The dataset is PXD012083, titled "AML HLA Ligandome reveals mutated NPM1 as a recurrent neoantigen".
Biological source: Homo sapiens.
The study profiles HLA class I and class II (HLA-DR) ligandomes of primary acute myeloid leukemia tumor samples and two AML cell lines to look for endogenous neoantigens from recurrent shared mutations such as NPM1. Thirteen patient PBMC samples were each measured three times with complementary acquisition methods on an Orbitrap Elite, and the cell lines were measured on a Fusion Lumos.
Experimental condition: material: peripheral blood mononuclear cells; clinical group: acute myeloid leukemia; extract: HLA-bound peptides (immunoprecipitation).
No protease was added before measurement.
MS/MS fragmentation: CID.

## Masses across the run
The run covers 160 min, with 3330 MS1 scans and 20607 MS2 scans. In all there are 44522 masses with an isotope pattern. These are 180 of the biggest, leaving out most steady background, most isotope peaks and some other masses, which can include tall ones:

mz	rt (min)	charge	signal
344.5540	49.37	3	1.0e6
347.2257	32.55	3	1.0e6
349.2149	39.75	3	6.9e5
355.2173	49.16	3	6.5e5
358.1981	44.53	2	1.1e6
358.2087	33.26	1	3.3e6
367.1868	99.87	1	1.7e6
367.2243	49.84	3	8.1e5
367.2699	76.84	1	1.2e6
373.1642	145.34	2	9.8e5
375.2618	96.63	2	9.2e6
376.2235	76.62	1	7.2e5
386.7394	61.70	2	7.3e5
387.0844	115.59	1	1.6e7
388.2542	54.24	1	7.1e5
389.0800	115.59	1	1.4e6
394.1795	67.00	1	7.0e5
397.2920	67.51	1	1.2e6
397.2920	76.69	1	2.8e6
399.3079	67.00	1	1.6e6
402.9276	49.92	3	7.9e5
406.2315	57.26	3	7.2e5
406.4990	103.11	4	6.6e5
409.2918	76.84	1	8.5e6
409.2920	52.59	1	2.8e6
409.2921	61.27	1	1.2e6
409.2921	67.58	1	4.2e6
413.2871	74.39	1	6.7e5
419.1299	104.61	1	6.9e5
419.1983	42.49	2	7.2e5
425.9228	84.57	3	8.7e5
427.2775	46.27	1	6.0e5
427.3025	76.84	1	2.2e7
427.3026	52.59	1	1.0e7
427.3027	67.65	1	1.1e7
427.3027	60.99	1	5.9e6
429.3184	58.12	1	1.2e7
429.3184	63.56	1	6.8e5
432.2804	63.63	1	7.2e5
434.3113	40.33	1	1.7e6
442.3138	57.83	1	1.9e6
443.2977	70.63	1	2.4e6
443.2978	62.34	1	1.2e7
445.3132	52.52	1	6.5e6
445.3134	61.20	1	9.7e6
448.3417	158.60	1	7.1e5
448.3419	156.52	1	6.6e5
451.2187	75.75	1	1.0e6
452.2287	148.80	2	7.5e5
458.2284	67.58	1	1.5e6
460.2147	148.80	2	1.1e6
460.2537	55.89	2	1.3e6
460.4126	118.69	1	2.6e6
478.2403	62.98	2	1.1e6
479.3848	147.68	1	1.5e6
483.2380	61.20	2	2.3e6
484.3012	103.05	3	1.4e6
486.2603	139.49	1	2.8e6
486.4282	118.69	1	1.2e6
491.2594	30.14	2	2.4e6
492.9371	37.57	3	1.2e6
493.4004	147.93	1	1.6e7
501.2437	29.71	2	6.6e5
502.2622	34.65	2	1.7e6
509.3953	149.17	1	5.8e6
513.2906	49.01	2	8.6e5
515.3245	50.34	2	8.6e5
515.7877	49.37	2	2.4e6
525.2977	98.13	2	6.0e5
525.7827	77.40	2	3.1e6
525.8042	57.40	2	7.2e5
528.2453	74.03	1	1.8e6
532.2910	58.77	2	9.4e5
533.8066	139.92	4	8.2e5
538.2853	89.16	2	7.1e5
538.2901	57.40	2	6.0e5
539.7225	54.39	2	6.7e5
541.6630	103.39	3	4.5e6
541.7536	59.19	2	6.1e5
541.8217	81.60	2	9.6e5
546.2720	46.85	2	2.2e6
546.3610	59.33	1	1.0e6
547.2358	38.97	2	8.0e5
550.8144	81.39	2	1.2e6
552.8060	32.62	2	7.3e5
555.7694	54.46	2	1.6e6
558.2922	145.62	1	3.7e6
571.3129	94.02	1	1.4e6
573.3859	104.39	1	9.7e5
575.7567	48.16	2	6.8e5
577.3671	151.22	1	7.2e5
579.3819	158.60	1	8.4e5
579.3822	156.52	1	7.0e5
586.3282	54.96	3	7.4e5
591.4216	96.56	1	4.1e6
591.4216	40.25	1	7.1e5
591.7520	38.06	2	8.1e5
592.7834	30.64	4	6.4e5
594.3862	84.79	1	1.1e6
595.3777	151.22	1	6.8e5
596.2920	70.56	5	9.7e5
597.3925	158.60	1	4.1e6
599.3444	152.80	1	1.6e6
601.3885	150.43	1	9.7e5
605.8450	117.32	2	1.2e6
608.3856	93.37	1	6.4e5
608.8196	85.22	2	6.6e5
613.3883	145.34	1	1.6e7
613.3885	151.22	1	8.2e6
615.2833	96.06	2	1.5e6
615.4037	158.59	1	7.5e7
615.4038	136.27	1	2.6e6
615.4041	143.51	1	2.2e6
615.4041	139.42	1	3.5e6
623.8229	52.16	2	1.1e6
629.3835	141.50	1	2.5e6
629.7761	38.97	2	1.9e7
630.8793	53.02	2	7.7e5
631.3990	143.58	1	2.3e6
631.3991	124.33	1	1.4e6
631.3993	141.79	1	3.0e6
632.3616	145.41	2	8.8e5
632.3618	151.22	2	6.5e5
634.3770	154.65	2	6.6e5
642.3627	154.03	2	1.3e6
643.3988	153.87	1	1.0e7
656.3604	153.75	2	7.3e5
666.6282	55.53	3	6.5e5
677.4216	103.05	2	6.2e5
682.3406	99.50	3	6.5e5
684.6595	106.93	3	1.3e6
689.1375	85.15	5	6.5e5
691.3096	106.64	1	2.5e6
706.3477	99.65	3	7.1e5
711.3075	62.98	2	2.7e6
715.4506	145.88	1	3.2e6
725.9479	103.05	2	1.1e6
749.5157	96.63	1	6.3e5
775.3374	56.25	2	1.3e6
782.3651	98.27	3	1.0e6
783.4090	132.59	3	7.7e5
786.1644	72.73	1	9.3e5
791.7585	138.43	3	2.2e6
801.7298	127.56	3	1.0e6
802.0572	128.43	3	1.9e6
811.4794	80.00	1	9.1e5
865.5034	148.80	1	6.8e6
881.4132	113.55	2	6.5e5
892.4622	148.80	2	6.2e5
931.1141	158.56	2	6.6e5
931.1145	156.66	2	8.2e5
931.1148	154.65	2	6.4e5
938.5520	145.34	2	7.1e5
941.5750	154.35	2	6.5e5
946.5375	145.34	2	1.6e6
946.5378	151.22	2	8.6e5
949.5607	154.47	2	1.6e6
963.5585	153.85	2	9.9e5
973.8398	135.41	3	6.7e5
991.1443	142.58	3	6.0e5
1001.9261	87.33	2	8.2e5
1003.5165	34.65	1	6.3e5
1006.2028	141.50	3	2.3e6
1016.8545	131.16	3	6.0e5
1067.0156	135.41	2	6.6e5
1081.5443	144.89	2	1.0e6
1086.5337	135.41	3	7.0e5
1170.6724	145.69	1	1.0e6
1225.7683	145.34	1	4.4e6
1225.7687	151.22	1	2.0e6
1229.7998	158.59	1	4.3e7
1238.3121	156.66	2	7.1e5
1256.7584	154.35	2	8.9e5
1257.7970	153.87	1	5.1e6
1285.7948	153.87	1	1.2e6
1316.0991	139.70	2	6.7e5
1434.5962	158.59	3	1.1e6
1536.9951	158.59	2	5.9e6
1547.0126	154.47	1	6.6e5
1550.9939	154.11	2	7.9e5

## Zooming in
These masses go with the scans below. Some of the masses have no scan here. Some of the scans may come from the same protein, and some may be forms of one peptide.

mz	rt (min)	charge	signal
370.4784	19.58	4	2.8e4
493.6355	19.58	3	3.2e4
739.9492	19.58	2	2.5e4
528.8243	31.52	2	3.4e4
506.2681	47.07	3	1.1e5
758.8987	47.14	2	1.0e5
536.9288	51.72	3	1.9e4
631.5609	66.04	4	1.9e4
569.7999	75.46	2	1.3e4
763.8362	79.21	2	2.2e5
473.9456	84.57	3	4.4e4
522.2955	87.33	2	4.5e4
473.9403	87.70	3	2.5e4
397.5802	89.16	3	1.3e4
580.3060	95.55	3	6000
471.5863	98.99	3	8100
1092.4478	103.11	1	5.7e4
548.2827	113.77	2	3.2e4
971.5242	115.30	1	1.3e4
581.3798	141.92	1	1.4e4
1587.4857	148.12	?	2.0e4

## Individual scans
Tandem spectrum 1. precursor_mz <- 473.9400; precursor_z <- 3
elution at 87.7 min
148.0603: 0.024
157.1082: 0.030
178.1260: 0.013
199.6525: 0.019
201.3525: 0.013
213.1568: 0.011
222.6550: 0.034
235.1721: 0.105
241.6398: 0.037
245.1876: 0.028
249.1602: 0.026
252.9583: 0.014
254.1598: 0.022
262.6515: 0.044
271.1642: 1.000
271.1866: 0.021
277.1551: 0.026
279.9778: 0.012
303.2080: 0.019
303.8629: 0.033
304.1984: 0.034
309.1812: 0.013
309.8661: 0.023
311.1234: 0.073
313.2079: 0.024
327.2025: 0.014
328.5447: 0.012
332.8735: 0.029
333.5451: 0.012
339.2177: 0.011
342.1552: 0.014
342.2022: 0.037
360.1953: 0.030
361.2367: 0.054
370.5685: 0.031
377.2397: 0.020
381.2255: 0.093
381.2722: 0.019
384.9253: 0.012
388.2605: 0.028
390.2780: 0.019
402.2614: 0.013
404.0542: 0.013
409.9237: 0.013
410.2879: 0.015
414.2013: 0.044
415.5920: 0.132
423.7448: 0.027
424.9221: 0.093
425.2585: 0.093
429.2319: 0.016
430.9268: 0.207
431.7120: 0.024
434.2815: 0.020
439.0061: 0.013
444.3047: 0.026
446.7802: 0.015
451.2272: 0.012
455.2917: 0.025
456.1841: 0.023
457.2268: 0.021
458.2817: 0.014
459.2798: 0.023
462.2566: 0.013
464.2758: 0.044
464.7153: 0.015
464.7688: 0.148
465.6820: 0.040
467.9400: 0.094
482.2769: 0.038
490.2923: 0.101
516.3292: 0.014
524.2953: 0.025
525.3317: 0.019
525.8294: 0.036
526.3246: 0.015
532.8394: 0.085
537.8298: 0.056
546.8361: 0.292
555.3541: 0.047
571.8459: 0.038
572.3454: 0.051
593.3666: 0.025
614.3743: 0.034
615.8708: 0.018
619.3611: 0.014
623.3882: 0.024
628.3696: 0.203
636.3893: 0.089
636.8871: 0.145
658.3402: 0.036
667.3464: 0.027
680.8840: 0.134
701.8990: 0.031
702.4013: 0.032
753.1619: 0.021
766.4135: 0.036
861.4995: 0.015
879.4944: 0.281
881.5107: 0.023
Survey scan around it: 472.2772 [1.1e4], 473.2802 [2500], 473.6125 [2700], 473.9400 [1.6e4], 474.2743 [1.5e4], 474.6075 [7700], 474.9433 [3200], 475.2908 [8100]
Hits: {"RRLDIVRSLYE": "confident"}
Peaks accounted for:
m/z 148.0603: y1
m/z 157.1082: b2²⁺
m/z 249.1602: int(LY-CO)
m/z 262.6515: b4-NH3²⁺
m/z 271.1642: b4²⁺
m/z 277.1551: int(LY)
m/z 311.1234: y2
m/z 313.2079: b2
m/z 342.2022: int(LDI)
m/z 377.2397: b6²⁺
m/z 446.7802: b7-NH3²⁺
m/z 455.2917: b7²⁺
m/z 467.9400: precursor-H2O³⁺
m/z 490.2923: b8-NH3²⁺
m/z 524.2953: b4-NH3
m/z 546.8361: b9-NH3²⁺
m/z 555.3541: b9²⁺
m/z 628.3696: b10-NH3²⁺
m/z 636.3893: b5-H2O
m/z 636.8871: b10²⁺
m/z 667.3464: y5
m/z 766.4135: y6
m/z 879.4944: y7

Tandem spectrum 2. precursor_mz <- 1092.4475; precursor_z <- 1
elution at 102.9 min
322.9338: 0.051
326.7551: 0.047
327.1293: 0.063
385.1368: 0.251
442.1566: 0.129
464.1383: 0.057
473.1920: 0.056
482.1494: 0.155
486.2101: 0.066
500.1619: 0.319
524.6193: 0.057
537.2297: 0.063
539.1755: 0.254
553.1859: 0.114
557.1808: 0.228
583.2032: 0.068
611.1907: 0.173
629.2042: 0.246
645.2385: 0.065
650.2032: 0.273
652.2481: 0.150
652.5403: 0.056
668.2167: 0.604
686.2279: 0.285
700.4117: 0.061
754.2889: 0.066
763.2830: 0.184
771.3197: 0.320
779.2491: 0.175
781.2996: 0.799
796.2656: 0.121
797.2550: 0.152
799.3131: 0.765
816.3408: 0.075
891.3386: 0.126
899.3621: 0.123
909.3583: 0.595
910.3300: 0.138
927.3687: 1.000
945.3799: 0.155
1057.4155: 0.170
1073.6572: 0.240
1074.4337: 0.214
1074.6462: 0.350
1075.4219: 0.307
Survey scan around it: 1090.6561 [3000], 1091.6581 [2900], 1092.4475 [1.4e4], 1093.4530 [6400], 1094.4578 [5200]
Hits: {"GPGDDDEIQF": "confident"}
Peaks accounted for:
m/z 327.1293: b4
m/z 385.1368: int(PGDD)
m/z 442.1566: b5
m/z 500.1619: int(PGDDD)
m/z 539.1755: b6-H2O
m/z 557.1808: b6
m/z 629.2042: int(PGDDDE)
m/z 668.2167: b7-H2O
m/z 686.2279: b7
m/z 771.3197: a8
m/z 781.2996: b8-H2O
m/z 799.3131: b8
m/z 909.3583: b9-H2O
m/z 910.3300: b9-NH3
m/z 927.3687: b9
m/z 1074.4337: precursor-H2O
m/z 1075.4219: precursor-NH3

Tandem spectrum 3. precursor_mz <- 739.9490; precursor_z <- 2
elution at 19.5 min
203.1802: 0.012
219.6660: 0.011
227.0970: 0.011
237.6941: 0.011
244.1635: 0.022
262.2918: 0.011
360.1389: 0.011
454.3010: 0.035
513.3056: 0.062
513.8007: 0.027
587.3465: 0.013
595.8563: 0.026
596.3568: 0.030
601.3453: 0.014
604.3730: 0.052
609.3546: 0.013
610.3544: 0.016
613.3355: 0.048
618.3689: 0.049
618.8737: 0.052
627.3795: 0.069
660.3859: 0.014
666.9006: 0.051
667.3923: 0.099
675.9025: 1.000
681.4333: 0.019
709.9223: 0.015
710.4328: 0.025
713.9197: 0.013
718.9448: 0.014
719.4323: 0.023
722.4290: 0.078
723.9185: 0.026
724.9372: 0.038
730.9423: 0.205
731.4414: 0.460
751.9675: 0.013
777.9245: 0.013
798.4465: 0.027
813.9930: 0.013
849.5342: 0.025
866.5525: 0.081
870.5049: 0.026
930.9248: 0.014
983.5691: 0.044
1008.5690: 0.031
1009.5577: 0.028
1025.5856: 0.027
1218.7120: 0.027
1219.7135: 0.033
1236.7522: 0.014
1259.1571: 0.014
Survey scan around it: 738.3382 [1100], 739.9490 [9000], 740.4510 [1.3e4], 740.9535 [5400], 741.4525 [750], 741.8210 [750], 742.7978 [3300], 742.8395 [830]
Hits: {"VSAAQRGKARPLPK": "fairly confident"}
Peaks accounted for:
m/z 244.1635: y2
m/z 454.3010: y4
m/z 513.3056: b10²⁺
m/z 609.3546: b12-H2O²⁺
m/z 613.3355: b6
m/z 618.3689: b12²⁺
m/z 618.8737: b12²⁺ 13C
m/z 666.9006: b13²⁺
m/z 681.4333: y6
m/z 730.9423: precursor-H2O²⁺
m/z 731.4414: precursor-NH3²⁺
m/z 798.4465: b8
m/z 849.5342: y8-NH3
m/z 866.5525: y8
m/z 1008.5690: b10-NH3
m/z 1025.5856: b10
m/z 1218.7120: b12-NH3
m/z 1219.7135: b12-NH3 13C

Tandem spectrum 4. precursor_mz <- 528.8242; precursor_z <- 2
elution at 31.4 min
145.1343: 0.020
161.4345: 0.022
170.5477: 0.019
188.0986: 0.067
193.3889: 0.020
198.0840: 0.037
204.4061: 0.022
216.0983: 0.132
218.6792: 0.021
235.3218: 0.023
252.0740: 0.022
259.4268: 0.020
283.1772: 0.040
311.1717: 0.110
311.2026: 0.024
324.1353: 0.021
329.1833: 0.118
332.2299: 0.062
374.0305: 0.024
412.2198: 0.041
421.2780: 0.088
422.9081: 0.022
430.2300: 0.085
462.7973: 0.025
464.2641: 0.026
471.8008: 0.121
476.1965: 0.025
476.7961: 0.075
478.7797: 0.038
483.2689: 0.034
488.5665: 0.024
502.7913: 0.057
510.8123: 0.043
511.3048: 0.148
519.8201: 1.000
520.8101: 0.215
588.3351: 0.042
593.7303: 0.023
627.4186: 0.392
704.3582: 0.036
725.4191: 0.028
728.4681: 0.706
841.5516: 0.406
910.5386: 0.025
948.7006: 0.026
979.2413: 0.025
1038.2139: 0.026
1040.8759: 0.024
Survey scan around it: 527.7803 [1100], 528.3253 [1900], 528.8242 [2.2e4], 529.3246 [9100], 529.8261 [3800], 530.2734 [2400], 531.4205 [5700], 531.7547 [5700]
Hits: {"NTITPVVGKK": "confident"}
Peaks accounted for:
m/z 216.0983: b2
m/z 311.1717: b3-H2O
m/z 329.1833: b3
m/z 332.2299: y3
m/z 412.2198: b4-H2O
m/z 421.2780: y8²⁺
m/z 430.2300: b4
m/z 462.7973: y9-H2O²⁺
m/z 471.8008: y9²⁺
m/z 519.8201: precursor-H2O²⁺
m/z 627.4186: y6
m/z 725.4191: b7
m/z 728.4681: y7
m/z 841.5516: y8
m/z 910.5386: b9

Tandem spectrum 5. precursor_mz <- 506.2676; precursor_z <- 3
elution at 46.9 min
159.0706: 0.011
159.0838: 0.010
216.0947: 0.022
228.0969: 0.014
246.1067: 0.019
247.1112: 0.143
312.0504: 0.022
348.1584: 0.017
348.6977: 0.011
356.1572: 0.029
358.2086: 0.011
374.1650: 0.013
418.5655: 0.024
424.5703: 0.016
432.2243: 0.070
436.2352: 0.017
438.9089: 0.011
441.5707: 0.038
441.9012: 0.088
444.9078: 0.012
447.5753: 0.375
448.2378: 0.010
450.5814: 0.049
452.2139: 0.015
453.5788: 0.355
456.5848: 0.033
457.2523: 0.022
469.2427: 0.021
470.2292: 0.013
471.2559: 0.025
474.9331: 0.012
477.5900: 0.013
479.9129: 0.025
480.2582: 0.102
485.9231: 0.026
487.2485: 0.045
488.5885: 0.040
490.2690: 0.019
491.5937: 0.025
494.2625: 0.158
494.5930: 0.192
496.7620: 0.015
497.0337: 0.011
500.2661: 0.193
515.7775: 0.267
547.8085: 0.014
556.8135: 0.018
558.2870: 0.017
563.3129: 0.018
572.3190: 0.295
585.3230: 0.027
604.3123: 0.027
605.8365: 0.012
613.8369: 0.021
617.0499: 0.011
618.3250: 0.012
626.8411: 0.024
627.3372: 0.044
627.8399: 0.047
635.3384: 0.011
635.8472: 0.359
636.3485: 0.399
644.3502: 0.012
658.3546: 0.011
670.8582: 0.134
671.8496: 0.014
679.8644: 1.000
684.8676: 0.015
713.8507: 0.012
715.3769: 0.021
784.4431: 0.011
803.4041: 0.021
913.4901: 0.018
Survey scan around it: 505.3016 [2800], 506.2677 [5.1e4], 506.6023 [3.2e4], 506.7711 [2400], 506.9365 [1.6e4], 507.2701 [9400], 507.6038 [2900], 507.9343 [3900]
Hits: {"SASQLARAQKQTPM": "confident"}
Peaks accounted for:
m/z 228.0969: b3-H2O
m/z 246.1067: b3
m/z 247.1112: y2
m/z 348.1584: y3
m/z 356.1572: b4-H2O
m/z 358.2086: int(KQT)
m/z 374.1650: b4
m/z 424.5703: y11³⁺
m/z 448.2378: b9-H2O²⁺
m/z 453.5788: y12³⁺
m/z 469.2427: b5-H2O
m/z 470.2292: b5-NH3
m/z 471.2559: y8-H2O²⁺
m/z 480.2582: y8²⁺
m/z 487.2485: b5
m/z 500.2661: precursor-H2O³⁺
m/z 515.7775: y9²⁺
m/z 558.2870: b6
m/z 563.3129: y10-H2O²⁺
m/z 572.3190: y10²⁺
m/z 585.3230: b11²⁺
m/z 604.3123: y5
m/z 626.8411: b12-H2O²⁺
m/z 627.3372: b12-NH3²⁺
m/z 627.8399: y11-NH3²⁺
m/z 635.8472: b12²⁺
m/z 636.3485: y11²⁺
m/z 670.8582: y12-H2O²⁺
m/z 679.8644: y12²⁺
m/z 715.3769: y13²⁺
m/z 803.4041: y7
m/z 913.4901: b9

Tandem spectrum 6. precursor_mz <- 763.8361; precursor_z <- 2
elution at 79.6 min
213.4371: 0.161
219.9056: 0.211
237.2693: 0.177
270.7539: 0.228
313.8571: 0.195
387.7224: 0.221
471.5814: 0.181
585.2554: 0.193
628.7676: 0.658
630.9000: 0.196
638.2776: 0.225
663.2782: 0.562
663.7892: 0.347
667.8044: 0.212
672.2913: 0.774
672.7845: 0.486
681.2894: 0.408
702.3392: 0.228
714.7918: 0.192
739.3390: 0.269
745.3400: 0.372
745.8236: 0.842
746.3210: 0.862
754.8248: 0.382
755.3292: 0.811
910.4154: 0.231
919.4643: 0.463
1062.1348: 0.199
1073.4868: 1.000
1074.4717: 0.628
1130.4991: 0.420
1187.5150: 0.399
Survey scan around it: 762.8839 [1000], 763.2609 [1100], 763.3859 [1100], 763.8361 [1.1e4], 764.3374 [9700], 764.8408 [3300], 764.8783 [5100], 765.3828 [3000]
Hits: unassigned

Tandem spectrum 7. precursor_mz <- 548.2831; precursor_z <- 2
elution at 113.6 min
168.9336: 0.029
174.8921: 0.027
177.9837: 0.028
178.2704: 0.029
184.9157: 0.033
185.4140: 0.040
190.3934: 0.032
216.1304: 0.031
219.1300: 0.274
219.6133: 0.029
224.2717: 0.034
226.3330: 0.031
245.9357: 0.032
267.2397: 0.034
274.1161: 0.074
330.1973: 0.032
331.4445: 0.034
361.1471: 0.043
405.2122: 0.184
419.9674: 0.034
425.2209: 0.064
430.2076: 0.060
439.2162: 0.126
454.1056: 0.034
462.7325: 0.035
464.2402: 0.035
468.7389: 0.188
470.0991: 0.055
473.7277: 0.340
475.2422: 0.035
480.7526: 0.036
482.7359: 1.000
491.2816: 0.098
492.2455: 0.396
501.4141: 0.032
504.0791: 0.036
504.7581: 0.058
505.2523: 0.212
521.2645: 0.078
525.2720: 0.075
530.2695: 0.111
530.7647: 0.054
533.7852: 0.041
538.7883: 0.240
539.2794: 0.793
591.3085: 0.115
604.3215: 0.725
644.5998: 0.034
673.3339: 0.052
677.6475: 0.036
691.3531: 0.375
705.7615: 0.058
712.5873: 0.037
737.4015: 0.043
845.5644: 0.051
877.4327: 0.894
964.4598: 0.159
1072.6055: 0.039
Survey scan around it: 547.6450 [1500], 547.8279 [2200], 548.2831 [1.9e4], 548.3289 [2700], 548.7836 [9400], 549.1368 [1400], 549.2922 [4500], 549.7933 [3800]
Hits: {"GRYQVSWSL": "confident"}
Peaks accounted for:
m/z 405.2122: y3
m/z 439.2162: b7²⁺
m/z 473.7277: b8-H2O²⁺
m/z 482.7359: b8²⁺
m/z 492.2455: y4
m/z 505.2523: b4
m/z 539.2794: precursor-H2O²⁺
m/z 591.3085: y5
m/z 604.3215: b5
m/z 673.3339: b6-H2O
m/z 691.3531: b6
m/z 877.4327: b7
m/z 964.4598: b8

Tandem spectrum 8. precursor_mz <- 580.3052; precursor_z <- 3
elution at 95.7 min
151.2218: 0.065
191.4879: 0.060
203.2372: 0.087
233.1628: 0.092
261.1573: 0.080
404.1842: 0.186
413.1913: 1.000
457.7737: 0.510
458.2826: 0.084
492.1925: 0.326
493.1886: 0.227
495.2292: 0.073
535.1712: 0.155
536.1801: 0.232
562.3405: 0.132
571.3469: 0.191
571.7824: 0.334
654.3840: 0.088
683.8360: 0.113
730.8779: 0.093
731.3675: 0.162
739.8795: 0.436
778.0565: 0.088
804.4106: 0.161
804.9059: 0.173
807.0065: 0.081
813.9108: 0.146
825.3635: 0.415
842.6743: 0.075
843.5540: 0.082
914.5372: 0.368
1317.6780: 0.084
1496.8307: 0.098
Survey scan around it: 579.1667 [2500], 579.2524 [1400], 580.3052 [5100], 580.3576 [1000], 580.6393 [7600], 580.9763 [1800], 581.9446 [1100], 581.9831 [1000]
Hits: {"IFIKPSVEPSAGHDEL": "fairly confident"}
Peaks accounted for:
m/z 233.1628: a2
m/z 261.1573: b2
m/z 404.1842: y8-H2O²⁺
m/z 413.1913: y8²⁺
m/z 457.7737: b8²⁺
m/z 495.2292: y4-H2O
m/z 730.8779: b14-H2O²⁺
m/z 731.3675: b14-NH3²⁺
m/z 739.8795: b14²⁺
m/z 804.4106: b15²⁺
m/z 804.9059: y15-NH3²⁺
m/z 825.3635: y8
m/z 914.5372: b8

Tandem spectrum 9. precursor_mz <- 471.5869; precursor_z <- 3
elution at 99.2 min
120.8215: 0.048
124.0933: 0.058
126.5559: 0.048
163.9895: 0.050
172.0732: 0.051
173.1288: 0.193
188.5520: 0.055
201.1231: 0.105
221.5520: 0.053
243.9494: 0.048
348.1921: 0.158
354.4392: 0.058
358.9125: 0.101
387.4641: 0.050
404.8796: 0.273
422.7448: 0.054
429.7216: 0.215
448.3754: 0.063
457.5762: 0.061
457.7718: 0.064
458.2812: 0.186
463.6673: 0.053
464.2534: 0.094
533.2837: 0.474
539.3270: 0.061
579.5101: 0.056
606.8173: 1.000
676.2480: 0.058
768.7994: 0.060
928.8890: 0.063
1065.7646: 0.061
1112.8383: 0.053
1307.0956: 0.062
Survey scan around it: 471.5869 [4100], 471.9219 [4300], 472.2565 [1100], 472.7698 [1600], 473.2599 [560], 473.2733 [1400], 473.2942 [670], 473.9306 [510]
Hits: unknown

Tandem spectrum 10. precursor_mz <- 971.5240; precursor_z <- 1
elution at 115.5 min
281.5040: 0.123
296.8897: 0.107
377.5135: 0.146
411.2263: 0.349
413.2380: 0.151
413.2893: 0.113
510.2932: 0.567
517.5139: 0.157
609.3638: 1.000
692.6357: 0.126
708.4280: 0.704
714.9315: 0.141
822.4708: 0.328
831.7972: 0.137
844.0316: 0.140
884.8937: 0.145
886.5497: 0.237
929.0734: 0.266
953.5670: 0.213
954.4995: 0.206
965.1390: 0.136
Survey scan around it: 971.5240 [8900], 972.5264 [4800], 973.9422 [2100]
Hits: {"VPVDVVVNM": "confident"}
Peaks accounted for:
m/z 411.2263: b4
m/z 413.2380: int(VDVV)
m/z 510.2932: b5
m/z 609.3638: b6
m/z 708.4280: b7
m/z 822.4708: b8
m/z 954.4995: precursor-NH3

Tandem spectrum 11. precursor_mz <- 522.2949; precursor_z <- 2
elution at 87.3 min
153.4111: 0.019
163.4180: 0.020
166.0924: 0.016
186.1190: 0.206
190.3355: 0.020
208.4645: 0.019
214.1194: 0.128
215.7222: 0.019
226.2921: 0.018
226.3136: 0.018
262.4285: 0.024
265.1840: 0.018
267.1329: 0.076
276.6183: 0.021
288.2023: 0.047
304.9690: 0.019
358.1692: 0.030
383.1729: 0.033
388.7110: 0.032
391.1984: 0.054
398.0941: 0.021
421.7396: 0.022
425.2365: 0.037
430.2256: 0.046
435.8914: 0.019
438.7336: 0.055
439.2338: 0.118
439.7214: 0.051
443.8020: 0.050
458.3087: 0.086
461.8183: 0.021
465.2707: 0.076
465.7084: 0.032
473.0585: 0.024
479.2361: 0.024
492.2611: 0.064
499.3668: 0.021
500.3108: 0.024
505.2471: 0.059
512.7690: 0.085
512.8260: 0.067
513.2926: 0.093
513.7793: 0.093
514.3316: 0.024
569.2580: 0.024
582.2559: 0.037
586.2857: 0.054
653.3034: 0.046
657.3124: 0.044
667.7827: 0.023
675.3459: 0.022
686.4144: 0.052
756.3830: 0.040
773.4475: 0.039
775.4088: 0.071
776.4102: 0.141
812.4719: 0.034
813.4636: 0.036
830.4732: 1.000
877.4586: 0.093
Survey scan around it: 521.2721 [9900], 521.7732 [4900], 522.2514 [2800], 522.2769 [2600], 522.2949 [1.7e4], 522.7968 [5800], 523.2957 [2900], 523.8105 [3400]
Hits: {"NVGSDIAVLR": "confident"}
Peaks accounted for:
m/z 186.1190: a2
m/z 214.1194: b2
m/z 288.2023: y2
m/z 358.1692: b4
m/z 458.3087: y4
m/z 465.2707: y9²⁺
m/z 513.2926: precursor-H2O²⁺
m/z 513.7793: precursor-NH3²⁺
m/z 569.2580: b6-NH3
m/z 586.2857: b6
m/z 657.3124: b7
m/z 686.4144: y6
m/z 756.3830: b8
m/z 773.4475: y7
m/z 812.4719: y8-H2O
m/z 830.4732: y8

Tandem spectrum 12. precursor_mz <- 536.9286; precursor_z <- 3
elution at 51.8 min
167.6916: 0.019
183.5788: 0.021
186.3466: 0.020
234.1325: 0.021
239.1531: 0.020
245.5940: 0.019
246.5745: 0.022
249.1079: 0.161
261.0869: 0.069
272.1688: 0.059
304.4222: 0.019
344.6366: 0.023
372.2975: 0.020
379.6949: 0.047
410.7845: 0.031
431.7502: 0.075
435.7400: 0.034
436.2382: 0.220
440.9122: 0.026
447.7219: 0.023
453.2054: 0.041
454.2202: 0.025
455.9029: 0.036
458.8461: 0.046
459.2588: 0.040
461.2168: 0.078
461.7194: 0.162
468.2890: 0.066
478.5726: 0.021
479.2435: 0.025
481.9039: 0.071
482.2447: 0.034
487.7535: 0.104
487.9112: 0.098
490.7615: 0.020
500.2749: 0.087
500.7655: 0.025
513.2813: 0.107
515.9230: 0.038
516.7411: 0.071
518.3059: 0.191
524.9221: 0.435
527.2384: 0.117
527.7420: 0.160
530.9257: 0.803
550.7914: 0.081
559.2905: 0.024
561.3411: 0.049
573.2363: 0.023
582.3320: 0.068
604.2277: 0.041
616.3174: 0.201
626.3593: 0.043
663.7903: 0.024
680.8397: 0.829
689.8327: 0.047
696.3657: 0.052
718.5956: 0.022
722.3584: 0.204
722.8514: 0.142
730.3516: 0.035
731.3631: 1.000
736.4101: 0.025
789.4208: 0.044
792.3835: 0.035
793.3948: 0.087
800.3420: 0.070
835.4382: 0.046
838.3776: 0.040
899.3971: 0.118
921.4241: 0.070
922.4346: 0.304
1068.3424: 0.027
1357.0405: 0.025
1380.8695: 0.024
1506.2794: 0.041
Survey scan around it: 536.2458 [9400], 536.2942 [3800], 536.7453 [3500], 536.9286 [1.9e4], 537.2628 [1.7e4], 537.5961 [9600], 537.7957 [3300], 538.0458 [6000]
Hits: {"MVAKEARNVTMETE": "confident"}
Peaks accounted for:
m/z 249.1079: y2
m/z 500.2749: b9²⁺
m/z 516.7411: y9-H2O²⁺
m/z 530.9257: precursor-H2O³⁺
m/z 559.2905: b5
m/z 616.3174: b11²⁺
m/z 680.8397: b12²⁺
m/z 689.8327: y12²⁺
m/z 722.3584: b13-H2O²⁺
m/z 722.8514: b13-NH3²⁺
m/z 731.3631: b13²⁺

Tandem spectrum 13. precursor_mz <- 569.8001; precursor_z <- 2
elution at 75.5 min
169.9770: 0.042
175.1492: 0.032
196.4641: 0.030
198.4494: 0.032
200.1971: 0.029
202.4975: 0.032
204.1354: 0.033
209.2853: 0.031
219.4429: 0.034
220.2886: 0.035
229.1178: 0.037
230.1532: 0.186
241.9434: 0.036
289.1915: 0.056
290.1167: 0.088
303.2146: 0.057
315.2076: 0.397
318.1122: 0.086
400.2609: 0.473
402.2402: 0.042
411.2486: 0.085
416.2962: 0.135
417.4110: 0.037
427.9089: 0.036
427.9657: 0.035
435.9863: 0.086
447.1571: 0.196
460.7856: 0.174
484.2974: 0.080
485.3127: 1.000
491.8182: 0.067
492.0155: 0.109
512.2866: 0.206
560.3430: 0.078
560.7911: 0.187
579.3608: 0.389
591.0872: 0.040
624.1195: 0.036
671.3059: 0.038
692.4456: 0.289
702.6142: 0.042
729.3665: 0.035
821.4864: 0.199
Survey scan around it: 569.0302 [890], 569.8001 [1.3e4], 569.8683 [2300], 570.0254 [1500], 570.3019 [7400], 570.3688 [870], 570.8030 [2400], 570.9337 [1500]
Hits: {"DCVEIYIKR": "confident"}
Peaks accounted for:
m/z 290.1167: a3
m/z 303.2146: y2
m/z 318.1122: b3
m/z 402.2402: y6-H2O²⁺
m/z 411.2486: y6²⁺
m/z 416.2962: y3
m/z 447.1571: b4
m/z 460.7856: y7²⁺
m/z 512.2866: y8²⁺
m/z 560.7911: precursor-H2O²⁺
m/z 579.3608: y4
m/z 692.4456: y5
m/z 821.4864: y6

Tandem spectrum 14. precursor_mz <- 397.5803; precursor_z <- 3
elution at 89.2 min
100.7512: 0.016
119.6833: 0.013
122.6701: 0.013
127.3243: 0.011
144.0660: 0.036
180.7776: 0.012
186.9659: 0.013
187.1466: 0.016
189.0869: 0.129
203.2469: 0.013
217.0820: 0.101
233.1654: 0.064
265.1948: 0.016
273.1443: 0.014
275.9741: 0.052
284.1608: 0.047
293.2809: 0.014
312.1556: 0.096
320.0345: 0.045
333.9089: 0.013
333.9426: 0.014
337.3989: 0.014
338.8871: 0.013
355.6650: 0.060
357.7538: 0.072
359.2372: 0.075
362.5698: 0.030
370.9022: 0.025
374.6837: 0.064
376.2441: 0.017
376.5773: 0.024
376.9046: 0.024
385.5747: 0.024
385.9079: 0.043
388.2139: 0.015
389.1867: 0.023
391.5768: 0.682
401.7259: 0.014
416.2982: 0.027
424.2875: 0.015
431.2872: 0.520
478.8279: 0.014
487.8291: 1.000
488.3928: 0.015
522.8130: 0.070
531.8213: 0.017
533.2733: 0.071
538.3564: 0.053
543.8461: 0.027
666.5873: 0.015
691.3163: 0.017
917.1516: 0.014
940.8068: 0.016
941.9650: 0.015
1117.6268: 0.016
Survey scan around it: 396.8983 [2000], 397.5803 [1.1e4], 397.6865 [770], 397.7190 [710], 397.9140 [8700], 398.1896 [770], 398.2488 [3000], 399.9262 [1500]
Hits: {"DTIFGKIIRK": "confident"}
Peaks accounted for:
m/z 189.0869: a2
m/z 217.0820: b2
m/z 265.1948: y4²⁺
m/z 312.1556: b3-H2O
m/z 357.7538: y6²⁺
m/z 359.2372: y9³⁺
m/z 391.5768: precursor-H2O³⁺
m/z 416.2982: y3
m/z 431.2872: y7²⁺
m/z 487.8291: y8²⁺
m/z 522.8130: b9²⁺
m/z 538.3564: y9²⁺

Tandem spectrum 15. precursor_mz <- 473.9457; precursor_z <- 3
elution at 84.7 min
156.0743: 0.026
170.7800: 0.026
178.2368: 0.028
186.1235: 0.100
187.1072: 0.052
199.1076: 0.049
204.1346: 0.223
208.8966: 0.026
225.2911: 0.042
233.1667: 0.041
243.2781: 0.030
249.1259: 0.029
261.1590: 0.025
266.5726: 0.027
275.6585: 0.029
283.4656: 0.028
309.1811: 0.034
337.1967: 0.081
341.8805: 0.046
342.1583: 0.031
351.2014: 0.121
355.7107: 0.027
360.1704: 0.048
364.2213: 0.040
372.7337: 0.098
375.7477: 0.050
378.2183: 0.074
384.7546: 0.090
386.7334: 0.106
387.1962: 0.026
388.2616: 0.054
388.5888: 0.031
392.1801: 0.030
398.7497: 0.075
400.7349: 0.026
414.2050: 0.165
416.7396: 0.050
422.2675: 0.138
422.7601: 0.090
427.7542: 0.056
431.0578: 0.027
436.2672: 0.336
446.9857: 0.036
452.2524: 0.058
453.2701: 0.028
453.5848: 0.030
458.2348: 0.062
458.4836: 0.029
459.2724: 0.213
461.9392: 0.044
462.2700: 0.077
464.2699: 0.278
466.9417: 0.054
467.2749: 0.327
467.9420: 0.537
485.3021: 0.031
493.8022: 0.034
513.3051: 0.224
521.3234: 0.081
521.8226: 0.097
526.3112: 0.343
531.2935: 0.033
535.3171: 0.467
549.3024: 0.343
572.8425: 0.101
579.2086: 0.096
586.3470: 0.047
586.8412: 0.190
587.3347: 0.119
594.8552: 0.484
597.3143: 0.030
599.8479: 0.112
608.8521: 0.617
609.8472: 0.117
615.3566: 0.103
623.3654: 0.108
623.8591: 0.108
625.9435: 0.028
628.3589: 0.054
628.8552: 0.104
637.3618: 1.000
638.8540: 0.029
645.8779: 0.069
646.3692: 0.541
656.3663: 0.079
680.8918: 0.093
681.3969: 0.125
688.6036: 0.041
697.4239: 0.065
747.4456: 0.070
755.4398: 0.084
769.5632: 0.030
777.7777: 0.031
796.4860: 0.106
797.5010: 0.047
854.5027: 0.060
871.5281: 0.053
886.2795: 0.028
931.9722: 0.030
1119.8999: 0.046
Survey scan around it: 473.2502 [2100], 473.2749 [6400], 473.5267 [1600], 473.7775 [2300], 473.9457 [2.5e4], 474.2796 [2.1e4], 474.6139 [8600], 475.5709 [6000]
Hits: {"RRFVNVVPTFGK": "confident"}
Peaks accounted for:
m/z 186.1235: y2-H2O
m/z 187.1072: y2-NH3
m/z 199.1076: int(PT)
m/z 204.1346: y2
m/z 249.1259: int(TF)
m/z 337.1967: b5²⁺
m/z 351.2014: y3
m/z 378.2183: b6-NH3²⁺
m/z 386.7334: b6²⁺
m/z 427.7542: b7-NH3²⁺
m/z 436.2672: b7²⁺
m/z 452.2524: y4
m/z 467.9420: precursor-H2O³⁺
m/z 526.3112: b9-H2O²⁺
m/z 531.2935: y5-H2O
m/z 535.3171: b9²⁺
m/z 549.3024: y5
m/z 599.8479: b10-H2O²⁺
m/z 608.8521: b10²⁺
m/z 623.3654: y11-H2O²⁺
m/z 628.3589: b11-H2O²⁺
m/z 628.8552: b11-NH3²⁺
m/z 637.3618: b11²⁺
m/z 656.3663: b5-NH3
m/z 747.4456: y7
m/z 854.5027: b7-NH3
m/z 871.5281: b7

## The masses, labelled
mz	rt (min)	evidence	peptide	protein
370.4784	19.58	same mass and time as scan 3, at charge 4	VSAAQRGKARPLPK	HP1BP3
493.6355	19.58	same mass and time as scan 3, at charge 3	VSAAQRGKARPLPK	HP1BP3
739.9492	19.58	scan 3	VSAAQRGKARPLPK	HP1BP3
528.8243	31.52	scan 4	NTITPVVGKK	CHD8
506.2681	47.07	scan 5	SASQLARAQKQTPM	HP1BP3
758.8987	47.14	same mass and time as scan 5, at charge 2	SASQLARAQKQTPM	HP1BP3
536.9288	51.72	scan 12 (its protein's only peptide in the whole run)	MVAKEARNVTMETE	SRP9 (rests on one peptide)
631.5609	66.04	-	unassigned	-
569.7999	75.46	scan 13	DCVEIYIKR	SELL (or a close relative)
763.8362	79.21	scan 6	unassigned	-
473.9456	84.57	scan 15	RRFVNVVPTFGK	FAU
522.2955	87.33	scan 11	NVGSDIAVLR	ATF6
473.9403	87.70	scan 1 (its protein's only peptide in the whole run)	RRLDIVRSLYE	VHL (rests on one peptide)
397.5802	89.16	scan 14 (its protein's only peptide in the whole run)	DTIFGKIIRK	HINT1 (rests on one peptide)
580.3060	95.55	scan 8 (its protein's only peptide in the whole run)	IFIKPSVEPSAGHDEL	SDF2L1 (rests on one peptide)
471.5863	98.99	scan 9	unassigned	-
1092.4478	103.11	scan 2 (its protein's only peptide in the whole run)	GPGDDDEIQF	EIF1AY (or a close relative) (rests on one peptide)
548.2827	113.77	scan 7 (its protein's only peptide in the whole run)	GRYQVSWSL	SSR4 (rests on one peptide)
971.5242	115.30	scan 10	VPVDVVVNM	FAR1
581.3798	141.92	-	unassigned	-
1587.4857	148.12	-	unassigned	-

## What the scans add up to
- Scans 3 and 5: 2 peptides of Heterochromatin protein 1-binding protein 3 (HP1BP3, Q5SSJ5). These scans cover residues 140-153 and 483-496 of its 553 residues.